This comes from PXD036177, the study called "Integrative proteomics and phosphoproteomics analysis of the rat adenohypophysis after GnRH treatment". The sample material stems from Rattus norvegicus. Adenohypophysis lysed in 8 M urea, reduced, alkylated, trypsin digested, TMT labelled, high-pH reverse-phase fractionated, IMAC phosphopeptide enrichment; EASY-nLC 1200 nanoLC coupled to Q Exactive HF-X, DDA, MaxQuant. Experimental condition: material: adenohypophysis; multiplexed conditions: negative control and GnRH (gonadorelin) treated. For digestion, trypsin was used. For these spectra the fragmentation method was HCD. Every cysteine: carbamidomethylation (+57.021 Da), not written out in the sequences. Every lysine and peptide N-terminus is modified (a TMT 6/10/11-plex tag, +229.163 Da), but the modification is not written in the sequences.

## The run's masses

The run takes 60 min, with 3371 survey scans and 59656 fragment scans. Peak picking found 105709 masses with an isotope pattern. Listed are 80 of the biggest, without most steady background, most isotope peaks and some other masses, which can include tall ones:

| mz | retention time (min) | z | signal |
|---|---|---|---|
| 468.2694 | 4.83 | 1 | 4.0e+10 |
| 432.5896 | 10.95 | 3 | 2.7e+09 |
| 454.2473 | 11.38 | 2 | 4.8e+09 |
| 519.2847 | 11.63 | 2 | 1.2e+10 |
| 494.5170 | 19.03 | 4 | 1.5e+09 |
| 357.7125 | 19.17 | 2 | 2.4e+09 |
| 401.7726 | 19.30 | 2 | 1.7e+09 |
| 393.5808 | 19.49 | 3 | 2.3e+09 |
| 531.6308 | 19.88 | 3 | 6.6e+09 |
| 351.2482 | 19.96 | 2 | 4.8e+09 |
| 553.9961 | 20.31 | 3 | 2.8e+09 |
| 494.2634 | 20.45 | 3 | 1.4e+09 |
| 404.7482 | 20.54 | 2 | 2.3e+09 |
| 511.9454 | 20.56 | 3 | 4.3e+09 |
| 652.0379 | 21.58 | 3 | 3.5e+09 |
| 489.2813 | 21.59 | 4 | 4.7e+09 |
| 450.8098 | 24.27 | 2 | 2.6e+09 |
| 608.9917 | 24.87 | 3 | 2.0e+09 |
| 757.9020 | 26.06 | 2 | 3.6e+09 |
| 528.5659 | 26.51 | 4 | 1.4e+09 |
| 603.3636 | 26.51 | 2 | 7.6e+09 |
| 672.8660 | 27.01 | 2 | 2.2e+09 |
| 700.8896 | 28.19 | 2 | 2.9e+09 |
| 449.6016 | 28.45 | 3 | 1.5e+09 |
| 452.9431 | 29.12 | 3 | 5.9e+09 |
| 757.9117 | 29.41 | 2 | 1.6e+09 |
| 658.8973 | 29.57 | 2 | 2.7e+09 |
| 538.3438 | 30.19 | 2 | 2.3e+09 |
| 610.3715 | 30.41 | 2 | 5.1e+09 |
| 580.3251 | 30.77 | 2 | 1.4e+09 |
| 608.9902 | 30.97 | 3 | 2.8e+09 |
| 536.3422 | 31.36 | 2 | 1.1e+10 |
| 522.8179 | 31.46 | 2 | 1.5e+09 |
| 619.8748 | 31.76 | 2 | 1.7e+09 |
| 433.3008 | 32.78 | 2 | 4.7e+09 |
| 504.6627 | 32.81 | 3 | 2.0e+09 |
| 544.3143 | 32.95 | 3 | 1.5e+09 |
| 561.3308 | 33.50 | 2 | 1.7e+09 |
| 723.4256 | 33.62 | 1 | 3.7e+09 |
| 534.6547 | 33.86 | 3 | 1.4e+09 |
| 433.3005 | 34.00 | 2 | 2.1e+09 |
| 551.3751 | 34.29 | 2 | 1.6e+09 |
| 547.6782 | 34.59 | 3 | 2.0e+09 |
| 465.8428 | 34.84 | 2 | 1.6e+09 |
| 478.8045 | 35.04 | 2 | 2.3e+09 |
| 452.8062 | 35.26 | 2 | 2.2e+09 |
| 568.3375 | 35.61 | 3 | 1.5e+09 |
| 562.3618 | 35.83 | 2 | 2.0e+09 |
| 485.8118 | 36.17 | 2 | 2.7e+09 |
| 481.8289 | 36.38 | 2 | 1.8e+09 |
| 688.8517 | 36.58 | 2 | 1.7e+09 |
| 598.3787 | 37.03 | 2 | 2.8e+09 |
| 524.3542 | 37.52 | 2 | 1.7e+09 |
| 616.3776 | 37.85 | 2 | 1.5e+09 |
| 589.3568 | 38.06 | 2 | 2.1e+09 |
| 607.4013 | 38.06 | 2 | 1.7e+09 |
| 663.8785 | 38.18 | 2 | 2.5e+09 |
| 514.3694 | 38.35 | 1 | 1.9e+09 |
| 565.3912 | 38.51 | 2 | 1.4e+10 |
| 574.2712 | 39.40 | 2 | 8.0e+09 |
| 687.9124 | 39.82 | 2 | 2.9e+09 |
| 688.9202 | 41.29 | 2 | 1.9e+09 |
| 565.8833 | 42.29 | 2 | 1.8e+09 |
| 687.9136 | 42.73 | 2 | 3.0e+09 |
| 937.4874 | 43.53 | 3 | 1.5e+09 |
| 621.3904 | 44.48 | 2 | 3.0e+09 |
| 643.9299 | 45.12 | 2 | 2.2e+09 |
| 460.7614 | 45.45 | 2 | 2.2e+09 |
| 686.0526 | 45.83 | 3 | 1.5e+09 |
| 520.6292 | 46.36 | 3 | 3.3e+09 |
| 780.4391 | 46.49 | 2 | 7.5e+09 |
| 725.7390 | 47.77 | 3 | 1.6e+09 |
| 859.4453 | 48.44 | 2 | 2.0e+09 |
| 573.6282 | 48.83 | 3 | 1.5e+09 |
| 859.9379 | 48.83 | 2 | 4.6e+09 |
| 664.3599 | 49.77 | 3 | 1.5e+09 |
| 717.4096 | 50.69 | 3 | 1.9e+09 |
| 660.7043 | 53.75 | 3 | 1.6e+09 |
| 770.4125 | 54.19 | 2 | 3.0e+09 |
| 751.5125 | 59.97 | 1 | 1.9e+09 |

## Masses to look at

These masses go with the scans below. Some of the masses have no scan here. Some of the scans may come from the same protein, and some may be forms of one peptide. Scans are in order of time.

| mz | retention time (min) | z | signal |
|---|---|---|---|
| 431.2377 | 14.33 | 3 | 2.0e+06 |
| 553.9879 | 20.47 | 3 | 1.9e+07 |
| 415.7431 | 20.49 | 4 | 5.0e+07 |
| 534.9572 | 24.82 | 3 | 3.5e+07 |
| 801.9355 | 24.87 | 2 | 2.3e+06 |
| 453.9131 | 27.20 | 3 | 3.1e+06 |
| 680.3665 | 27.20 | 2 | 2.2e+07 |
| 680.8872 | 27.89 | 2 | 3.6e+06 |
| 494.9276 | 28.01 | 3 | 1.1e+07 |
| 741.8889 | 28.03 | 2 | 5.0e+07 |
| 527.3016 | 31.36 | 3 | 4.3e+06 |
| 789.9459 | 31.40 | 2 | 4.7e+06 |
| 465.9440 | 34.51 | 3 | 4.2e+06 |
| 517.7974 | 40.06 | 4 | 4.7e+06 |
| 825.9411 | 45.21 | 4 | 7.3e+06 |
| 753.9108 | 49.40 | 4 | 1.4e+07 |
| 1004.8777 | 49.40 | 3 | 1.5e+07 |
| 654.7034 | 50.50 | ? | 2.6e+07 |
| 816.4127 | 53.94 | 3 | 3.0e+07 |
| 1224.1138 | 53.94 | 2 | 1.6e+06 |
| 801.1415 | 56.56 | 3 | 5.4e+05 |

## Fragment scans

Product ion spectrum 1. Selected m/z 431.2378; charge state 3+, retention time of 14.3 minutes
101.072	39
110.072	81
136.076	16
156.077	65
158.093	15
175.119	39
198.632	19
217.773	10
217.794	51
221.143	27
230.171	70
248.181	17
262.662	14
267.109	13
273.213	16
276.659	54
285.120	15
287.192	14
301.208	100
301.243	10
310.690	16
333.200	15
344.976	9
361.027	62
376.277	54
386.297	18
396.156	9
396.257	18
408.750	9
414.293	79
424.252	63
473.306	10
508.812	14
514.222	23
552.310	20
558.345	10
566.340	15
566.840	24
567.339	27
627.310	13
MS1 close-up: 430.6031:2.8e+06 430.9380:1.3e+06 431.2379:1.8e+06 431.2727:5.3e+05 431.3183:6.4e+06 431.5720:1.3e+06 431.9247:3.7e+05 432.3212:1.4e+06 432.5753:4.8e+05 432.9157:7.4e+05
Matched peaks: y_1 156.077 | y_2 285.120 | y_4 514.222 | y_5 627.310 | b_1 287.192 | b_2 424.252 | b_3 552.310 | b_3++ 276.659 | b_4++ 333.200 | y_2-H2O 267.109 | y_3-NH3 396.156 | a_2 396.257 | imm Q 101.072 | imm H 110.072 | tag ion 230.171
Top candidate: GHQLLTQEH
Conf.: very strong

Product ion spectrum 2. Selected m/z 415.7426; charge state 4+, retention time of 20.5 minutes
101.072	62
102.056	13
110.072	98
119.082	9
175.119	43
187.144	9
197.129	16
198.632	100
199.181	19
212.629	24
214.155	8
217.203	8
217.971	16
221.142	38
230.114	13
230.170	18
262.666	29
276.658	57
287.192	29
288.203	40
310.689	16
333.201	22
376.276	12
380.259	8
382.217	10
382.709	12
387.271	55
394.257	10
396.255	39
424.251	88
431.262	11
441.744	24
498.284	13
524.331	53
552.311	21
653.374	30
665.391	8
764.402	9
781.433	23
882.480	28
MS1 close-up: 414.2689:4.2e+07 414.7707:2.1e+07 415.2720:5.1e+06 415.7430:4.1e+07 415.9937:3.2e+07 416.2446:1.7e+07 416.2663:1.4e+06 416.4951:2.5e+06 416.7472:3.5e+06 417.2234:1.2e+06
Compared with scan 1, this peptide measures about 368.25 Da heavier. Recurring here: scan 1's b_1, b_2, b_3, b_3++ and b_4++. Shifted by that mass: scan 1's y_1 to 524.331 (y_4 here), y_2 to 653.374 (y_5 here), y_4 to 882.480 (y_7 here).
Matched peaks: y_1 175.119 | y_2 288.203 | y_3 387.271 | y_4 524.331 | y_4++ 262.666 | y_5 653.374 | y_6 781.433 | y_7 882.480 | y_7++ 441.744 | y_8++ 498.284 | b_1 287.192 | b_2 424.251 | b_2++ 212.629 | b_3 552.311 | b_3++ 276.658 | b_4 665.391 | b_4++ 333.201 | y_6-NH3 764.402 | y_6-H2O++ 382.217 | y_6-NH3++ 382.709 | b_6-H2O++ 431.262 | a_2 396.255 | int TQ 230.114 | imm Q 101.072 | imm E 102.056 | imm H 110.072 | tag ion 230.170
Top candidate: GHQLLTQEHVLR
Conf.: very strong

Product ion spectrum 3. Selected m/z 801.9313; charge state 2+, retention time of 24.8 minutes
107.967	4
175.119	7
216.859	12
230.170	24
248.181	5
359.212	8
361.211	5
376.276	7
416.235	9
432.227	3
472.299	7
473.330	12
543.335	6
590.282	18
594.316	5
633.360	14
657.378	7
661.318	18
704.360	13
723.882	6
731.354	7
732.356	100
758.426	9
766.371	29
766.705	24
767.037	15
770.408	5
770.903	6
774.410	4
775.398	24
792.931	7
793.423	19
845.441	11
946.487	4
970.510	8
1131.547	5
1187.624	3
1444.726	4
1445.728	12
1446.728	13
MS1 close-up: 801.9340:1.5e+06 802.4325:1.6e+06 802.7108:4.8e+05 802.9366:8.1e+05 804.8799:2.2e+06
Matched peaks: y_1 376.276 | y_2 473.330 | y_3 633.360 | y_5 845.441 | y_6 946.487 | b_1 359.212 | b_2 472.299 | b_3 543.335 | b_4 657.378 | b_5 758.426 | b_7 970.510 | p-H2O++ 792.931 | p-NH3++ 793.423 | tag ion 230.170
Top candidate: ELANTPDCPK
Conf.: very strong

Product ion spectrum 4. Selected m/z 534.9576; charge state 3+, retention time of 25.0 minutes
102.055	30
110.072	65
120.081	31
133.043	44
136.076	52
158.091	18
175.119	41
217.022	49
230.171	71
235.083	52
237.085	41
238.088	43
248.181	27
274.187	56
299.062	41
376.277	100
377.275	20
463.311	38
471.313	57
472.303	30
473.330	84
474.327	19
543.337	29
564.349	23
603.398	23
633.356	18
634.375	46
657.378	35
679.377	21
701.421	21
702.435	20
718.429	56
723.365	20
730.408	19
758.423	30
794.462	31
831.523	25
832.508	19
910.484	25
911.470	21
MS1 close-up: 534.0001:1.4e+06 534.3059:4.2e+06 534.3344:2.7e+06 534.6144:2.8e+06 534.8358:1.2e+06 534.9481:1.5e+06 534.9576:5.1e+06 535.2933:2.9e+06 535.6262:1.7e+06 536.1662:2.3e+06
The same neutral mass as scan 3, in a different charge state and at about the same time. Shared peaks include that scan's b_2, b_3, b_4, b_5, y_1, y_2 and y_3.
Matched peaks: y_1 376.277 | y_2 473.330 | y_3 633.356 | b_2 472.303 | b_3 543.337 | b_4 657.378 | b_5 758.423 | imm E 102.055 | imm C(cam) 133.043 | tag ion 230.171
Top candidate: ELANTPDCPK
Conf.: very strong

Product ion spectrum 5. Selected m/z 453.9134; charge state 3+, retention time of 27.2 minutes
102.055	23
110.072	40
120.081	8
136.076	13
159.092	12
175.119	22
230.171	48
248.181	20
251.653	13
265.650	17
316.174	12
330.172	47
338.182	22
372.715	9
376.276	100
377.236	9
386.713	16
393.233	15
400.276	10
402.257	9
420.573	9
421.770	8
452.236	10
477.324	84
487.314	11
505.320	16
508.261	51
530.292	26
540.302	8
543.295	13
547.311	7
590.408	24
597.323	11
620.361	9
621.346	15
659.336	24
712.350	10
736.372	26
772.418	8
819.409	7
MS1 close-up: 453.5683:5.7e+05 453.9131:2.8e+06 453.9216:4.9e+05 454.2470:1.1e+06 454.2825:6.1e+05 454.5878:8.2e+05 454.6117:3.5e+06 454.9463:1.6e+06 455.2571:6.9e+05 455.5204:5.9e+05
Matched peaks: y_1 376.276 | y_2 477.324 | b_1 393.233 | b_2 508.261 | b_3 621.346 | b_4 736.372 | b_5-CH4SO 819.409 | imm Y 136.076 | tag ion 230.171
Top candidate: YDIDM(ox)TK
Conf.: very strong

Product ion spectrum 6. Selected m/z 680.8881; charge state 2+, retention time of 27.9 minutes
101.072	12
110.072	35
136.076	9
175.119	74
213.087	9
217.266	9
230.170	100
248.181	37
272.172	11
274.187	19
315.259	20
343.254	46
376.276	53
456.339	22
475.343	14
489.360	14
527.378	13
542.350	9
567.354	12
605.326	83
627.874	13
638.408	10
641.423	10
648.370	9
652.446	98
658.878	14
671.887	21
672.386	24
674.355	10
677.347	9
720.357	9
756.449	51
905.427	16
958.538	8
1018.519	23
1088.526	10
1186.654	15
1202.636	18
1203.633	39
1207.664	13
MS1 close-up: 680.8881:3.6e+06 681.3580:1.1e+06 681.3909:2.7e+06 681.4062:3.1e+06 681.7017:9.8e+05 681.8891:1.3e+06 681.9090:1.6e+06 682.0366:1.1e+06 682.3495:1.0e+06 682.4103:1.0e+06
Matched peaks: y_1 175.119 | y_5 605.326 | y_6 720.357 | y_8 905.427 | y_9 1018.519 | b_1 343.254 | b_2 456.339 | b_3 527.378 | b_4 641.423 | b_5 756.449 | b_7 958.538 | b_9 1186.654 | a_1 315.259 | p-H2O++ 671.887 | tag ion 230.170 | p-H2O++ iso1 672.386
Top candidate: LIANN(deam)TTVER
Conf.: very strong

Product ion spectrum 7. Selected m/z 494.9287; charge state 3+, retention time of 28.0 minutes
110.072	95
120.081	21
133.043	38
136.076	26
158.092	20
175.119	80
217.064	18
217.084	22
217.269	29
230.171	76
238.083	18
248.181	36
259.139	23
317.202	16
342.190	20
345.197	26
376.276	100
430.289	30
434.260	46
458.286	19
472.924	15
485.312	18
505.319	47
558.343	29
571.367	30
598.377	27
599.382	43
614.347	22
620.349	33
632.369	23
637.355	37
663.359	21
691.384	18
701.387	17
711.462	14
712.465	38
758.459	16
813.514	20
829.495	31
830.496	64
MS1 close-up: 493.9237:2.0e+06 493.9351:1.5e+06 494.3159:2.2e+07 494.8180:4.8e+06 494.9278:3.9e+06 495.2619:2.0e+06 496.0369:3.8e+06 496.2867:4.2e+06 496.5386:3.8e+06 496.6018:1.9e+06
Matched peaks: y_1 376.276 | y_2 505.319 | y_3 620.349 | y_4 691.384 | b_2 434.260 | b_4 632.369 | b_4-H2O 614.347 | imm F 120.081 | imm C(cam) 133.043 | tag ion 230.171
Top candidate: FGPTCADEK
Conf.: very strong

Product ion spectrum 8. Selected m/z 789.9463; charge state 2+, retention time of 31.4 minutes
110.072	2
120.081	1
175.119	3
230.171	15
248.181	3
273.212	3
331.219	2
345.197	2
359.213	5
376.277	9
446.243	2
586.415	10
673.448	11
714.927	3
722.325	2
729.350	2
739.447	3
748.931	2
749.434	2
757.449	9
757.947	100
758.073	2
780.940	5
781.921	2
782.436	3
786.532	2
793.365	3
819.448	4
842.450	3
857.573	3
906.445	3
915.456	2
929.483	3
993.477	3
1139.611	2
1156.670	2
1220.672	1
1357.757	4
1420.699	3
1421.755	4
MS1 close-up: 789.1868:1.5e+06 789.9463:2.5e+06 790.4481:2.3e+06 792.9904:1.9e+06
Matched peaks: y_1 376.277 | y_3 586.415 | y_4 673.448 | y_5 786.532 | y_6 857.573 | y_9 1220.672 | b_1 359.213 | b_2 446.243 | b_4 722.325 | b_5 793.365 | b_6 906.445 | b_7 993.477 | b_6-CH4SO 842.450 | b_7-CH4SO 929.483 | b_9-CH4SO 1139.611 | a_1 331.219 | p-CH4SO++ 757.947 | p-H2O++ 780.940 | tag ion 230.171
Top candidate: ESM(ox)EAISPLK
Conf.: very strong

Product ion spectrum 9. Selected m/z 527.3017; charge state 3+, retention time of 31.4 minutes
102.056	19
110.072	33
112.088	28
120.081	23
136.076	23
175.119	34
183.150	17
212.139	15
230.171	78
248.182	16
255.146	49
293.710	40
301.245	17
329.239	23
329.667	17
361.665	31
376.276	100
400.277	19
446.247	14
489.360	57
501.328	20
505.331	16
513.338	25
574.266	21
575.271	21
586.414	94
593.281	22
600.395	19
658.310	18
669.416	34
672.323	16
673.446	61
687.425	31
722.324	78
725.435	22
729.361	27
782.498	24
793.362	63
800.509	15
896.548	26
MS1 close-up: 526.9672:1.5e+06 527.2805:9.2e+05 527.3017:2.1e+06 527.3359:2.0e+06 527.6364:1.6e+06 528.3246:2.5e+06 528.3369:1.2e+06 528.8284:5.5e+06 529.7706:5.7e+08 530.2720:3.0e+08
Matched peaks: y_1 376.276 | y_2 489.360 | y_3 586.414 | y_3++ 293.710 | y_4 673.446 | b_2 446.247 | b_3 593.281 | b_4 722.324 | b_5 793.362 | b_3-H2O 575.271 | b_5-CH4SO 729.361 | imm E 102.056 | tag ion 230.171
Top candidate: ESM(ox)EAISPLK selected as M+1
Conf.: very strong

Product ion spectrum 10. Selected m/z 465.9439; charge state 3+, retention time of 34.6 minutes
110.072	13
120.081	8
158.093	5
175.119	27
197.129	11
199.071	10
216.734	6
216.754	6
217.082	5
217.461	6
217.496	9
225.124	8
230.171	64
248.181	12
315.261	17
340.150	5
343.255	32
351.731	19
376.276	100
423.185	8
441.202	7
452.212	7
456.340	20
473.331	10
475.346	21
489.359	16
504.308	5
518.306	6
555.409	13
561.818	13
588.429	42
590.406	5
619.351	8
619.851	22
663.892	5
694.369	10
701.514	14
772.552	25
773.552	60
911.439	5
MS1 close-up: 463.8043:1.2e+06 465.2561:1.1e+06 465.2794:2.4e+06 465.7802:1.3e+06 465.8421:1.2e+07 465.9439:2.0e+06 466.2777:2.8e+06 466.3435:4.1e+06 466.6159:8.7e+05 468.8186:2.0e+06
Matched peaks: y_1 175.119 | y_5 694.369 | b_2++ 351.731 | b_4++ 518.306 | b_5++ 561.818 | y_1-NH3 158.093 | imm F 120.081 | tag ion 230.171
Top candidate: KDFWSVR
Conf.: strong

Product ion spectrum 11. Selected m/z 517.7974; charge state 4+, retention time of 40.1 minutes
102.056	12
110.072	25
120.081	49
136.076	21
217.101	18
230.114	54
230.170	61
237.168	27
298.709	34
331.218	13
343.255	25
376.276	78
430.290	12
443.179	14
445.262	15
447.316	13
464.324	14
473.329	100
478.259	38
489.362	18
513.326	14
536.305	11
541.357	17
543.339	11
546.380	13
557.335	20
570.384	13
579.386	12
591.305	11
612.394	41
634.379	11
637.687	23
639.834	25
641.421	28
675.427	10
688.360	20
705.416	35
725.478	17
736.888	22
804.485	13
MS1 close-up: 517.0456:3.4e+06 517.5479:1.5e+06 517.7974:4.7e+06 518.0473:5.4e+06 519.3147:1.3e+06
Matched peaks: y_1 376.276 | y_2 489.362 | y_6++ 478.259 | y_8++ 591.305 | y_9++ 639.834 | y_10++ 688.360 | y_11++ 736.888 | b_1 343.255 | b_3++ 298.709 | b_8++ 557.335 | b_3-NH3 579.386 | imm E 102.056 | tag ion 230.170
Top candidate: LPRPPPPEMPESLK with a sodium ion in place of a proton (+21.982 Da); the site is not settled
Conf.: strong

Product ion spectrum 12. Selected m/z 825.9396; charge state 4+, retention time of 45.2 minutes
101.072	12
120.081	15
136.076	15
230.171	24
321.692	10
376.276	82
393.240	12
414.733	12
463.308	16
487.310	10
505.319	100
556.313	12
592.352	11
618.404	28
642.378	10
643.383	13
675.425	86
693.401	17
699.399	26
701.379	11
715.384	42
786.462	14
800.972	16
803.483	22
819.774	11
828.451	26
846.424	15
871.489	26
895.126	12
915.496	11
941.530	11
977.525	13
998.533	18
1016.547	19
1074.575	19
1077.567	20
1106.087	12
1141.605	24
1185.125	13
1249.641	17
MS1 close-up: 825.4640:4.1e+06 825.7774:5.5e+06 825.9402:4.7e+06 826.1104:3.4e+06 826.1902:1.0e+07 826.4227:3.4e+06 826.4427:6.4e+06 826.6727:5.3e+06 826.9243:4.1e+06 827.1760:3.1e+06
Matched peaks: y_1 376.276 | y_2 505.319 | y_3 618.404 | y_4 675.425 | y_5 803.483 | b_4 715.384 | b_6 915.496 | b_7 1016.547 | b_13++ 871.489 | b_15++ 977.525 | b_17++ 1077.567 | b_18++ 1106.087 | b_19++ 1141.605 | b_20++ 1185.125 | b_21++ 1249.641 | y_2-H2O 487.310 | y_5-NH3 786.462 | y_5-H2O++ 393.240 | b_7-H2O 998.533 | imm Q 101.072 | tag ion 230.171
Top candidate: LEQDLSTIQSIQRPDAEGASEQGLEK
Conf.: very strong
Probably mixed in: VWQLGSSSPNFTLEGHEK (3+), giving y_3 642.378 | y_4 699.399 | y_6 941.530 | b_8 1074.575

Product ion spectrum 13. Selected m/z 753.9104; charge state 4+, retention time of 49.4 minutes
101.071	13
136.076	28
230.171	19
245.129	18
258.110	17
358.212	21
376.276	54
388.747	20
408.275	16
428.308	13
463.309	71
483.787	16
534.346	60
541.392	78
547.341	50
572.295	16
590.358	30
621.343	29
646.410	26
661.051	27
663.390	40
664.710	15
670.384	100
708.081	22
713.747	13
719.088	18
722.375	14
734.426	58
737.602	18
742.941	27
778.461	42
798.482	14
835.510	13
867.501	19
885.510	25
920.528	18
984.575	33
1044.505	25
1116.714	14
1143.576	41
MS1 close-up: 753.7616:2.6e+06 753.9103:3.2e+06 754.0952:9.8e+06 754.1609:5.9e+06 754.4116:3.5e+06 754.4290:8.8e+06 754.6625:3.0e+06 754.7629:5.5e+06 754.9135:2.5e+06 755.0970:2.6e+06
Matched peaks: y_1 376.276 | y_2 463.309 | y_3 534.346 | y_4 663.390 | y_5 734.426 | y_7 920.528 | b_2 428.308 | b_3 541.392 | b_5 798.482 | b_6 885.510 | b_7 984.575 | b_6-H2O 867.501 | int QE 258.110 | imm Q 101.071 | imm Y 136.076 | tag ion 230.171
Top candidate: VVLPCSVQEYQVGQLYSVAEASK
Conf.: very strong

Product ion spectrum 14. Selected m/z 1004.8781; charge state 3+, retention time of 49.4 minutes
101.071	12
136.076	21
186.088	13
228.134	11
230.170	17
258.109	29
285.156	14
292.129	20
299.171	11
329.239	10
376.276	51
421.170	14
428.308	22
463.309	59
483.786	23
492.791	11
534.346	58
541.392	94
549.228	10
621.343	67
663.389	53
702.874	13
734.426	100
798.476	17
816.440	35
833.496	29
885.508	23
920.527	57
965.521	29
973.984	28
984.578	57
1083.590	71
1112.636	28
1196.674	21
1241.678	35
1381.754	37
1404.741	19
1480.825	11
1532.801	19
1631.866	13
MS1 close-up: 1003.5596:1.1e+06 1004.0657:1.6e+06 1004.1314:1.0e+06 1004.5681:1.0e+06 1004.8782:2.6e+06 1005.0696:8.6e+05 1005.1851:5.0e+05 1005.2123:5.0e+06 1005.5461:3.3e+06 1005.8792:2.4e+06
The same neutral mass as scan 13, in a different charge state and at about the same time. Recurring here: scan 13's b_6, b_7, y_1, y_2, y_3, y_4, y_5 and y_7.
Matched peaks: y_1 376.276 | y_2 463.309 | y_3 534.346 | y_4 663.389 | y_5 734.426 | y_6 833.496 | y_7 920.527 | y_8 1083.590 | y_9 1196.674 | y_11 1381.754 | y_12 1480.825 | b_1 329.239 | b_2 428.308 | b_3 541.392 | b_5 798.476 | b_6 885.508 | b_7 984.578 | b_8 1112.636 | b_9 1241.678 | b_10 1404.741 | b_11 1532.801 | b_12 1631.866 | int GQ 186.088 | int VQ 228.134 | int QE 258.109 | int QVG 285.156 | int YQ 292.129 | int GQL 299.171 | int QEY 421.170 | int QEYQ 549.228 | imm Q 101.071 | imm Y 136.076 | tag ion 230.170
Top candidate: VVLPCSVQEYQVGQLYSVAEASK
Conf.: very strong

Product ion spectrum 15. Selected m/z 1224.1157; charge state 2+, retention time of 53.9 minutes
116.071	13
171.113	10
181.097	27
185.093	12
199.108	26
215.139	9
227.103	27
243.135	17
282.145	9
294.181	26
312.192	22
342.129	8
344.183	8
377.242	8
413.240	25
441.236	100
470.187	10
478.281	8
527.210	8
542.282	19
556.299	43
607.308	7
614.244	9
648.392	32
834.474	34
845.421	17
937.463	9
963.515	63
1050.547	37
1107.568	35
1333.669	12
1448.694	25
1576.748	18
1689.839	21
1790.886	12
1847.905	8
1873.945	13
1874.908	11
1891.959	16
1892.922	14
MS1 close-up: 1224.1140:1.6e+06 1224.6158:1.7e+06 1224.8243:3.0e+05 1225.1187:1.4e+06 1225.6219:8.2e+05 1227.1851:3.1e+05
Matched peaks: y_1 116.071 | y_5 556.299 | b_1 377.242 | b_2 478.281 | b_4 648.392 | b_5 834.474 | b_6 963.515 | b_7 1050.547 | b_8 1107.568 | b_10 1333.669 | b_11 1448.694 | b_12 1576.748 | b_13 1689.839 | b_14 1790.886 | y_2-H2O 227.103 | y_4-H2O 441.236 | b_15-H2O 1873.945 | b_15-NH3 1874.908 | int GL 171.113 | int TP-H2O 181.097 | int TP 199.108 | int LT 215.139 | int LE 243.135 | int PTL-H2O 294.181 | int PTL 312.192 | int PED 342.129 | int TLE 344.183 | int LTTP 413.240 | int PEDQ 470.187
Top candidate: FTGLWESGPEDQLTTPTLEP
Conf.: very strong

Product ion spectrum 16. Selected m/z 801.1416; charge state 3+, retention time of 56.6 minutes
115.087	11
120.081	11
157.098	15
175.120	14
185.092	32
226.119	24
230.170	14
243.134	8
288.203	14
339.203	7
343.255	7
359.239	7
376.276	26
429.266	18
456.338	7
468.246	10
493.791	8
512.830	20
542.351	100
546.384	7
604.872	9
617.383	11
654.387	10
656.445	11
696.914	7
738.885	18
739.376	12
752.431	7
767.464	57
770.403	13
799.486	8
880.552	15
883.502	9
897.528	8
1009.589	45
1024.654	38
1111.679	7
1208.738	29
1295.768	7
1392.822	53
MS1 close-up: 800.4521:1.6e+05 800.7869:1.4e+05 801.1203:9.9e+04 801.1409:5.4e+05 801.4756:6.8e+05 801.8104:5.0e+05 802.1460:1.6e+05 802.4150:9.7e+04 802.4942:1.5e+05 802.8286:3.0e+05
Matched peaks: y_1 175.120 | y_3 359.239 | y_6 656.445 | y_10 1024.654 | y_10++ 512.830 | y_11 1111.679 | y_12 1208.738 | y_12++ 604.872 | y_13 1295.768 | y_14 1392.822 | y_14++ 696.914 | b_2 429.266 | b_3 542.351 | b_5 767.464 | b_6 880.552 | b_7 1009.589 | y_15-H2O++ 752.431 | int PS-CO 157.098 | int PS 185.092 | int PQ 226.119 | int LE 243.134 | int LPQ 339.203 | int PQLE 468.246 | tag ion 230.170
Top candidate: QALPQLEPSPSPSALLALLAR
Conf.: very strong

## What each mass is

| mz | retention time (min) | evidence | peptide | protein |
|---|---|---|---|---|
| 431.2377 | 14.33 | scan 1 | GHQLLTQEH | Agrn |
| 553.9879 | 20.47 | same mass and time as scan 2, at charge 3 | GHQLLTQEHVLR | Agrn |
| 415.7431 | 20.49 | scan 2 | GHQLLTQEHVLR | Agrn |
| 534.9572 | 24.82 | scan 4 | ELANTPDCPK | Pitpnb |
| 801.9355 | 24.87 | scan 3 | ELANTPDCPK | Pitpnb |
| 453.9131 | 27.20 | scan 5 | YDIDM(ox)TK | Ndufs8 |
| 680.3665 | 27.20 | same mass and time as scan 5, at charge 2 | YDIDM(ox)TK | Ndufs8 |
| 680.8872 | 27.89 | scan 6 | LIANN(deam)TTVER | Actl6a |
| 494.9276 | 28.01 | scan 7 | FGPTCADEK | Agrn |
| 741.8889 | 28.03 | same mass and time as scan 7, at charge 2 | FGPTCADEK | Agrn |
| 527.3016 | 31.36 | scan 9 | ESM(ox)EAISPLK selected as M+1 | Actl6a |
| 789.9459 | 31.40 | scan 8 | ESM(ox)EAISPLK | Actl6a |
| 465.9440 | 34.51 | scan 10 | KDFWSVR | Agrn |
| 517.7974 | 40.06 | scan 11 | LPRPPPPEMPESLK with a sodium ion in place of a proton (+21.982 Da) (unlocalised) | Slc25a3 |
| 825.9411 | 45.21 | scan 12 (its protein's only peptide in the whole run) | LEQDLSTIQSIQRPDAEGASEQGLEK | Cux1 (rests on one peptide) |
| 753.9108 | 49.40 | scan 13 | VVLPCSVQEYQVGQLYSVAEASK | Pitpnb |
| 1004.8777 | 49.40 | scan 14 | VVLPCSVQEYQVGQLYSVAEASK | Pitpnb |
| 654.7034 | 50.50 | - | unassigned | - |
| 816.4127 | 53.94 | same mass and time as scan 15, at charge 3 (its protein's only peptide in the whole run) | FTGLWESGPEDQLTTPTLEP | Apoc3 (rests on one peptide) |
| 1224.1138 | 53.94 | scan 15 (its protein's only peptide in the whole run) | FTGLWESGPEDQLTTPTLEP | Apoc3 (rests on one peptide) |
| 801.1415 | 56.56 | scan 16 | QALPQLEPSPSPSALLALLAR | Camsap3 |

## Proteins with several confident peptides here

- Scans 1, 2, 7 and 10: 4 peptides of Agrin (Agrn, P25304). These scans cover residues 1077-1083, 1472-1480 and 1690-1701 of its 1959 residues.
- Scans 3, 4, 13 and 14: 2 peptides of Phosphatidylinositol transfer protein beta isoform (Pitpnb, P53812). These scans cover residues 9-31 and 180-189 of its 271 residues.
- Scans 6, 8 and 9: 2 peptides of Actin-like protein 6A (Actl6a, Q4KM87). These scans cover residues 80-89 and 380-389 of its 429 residues.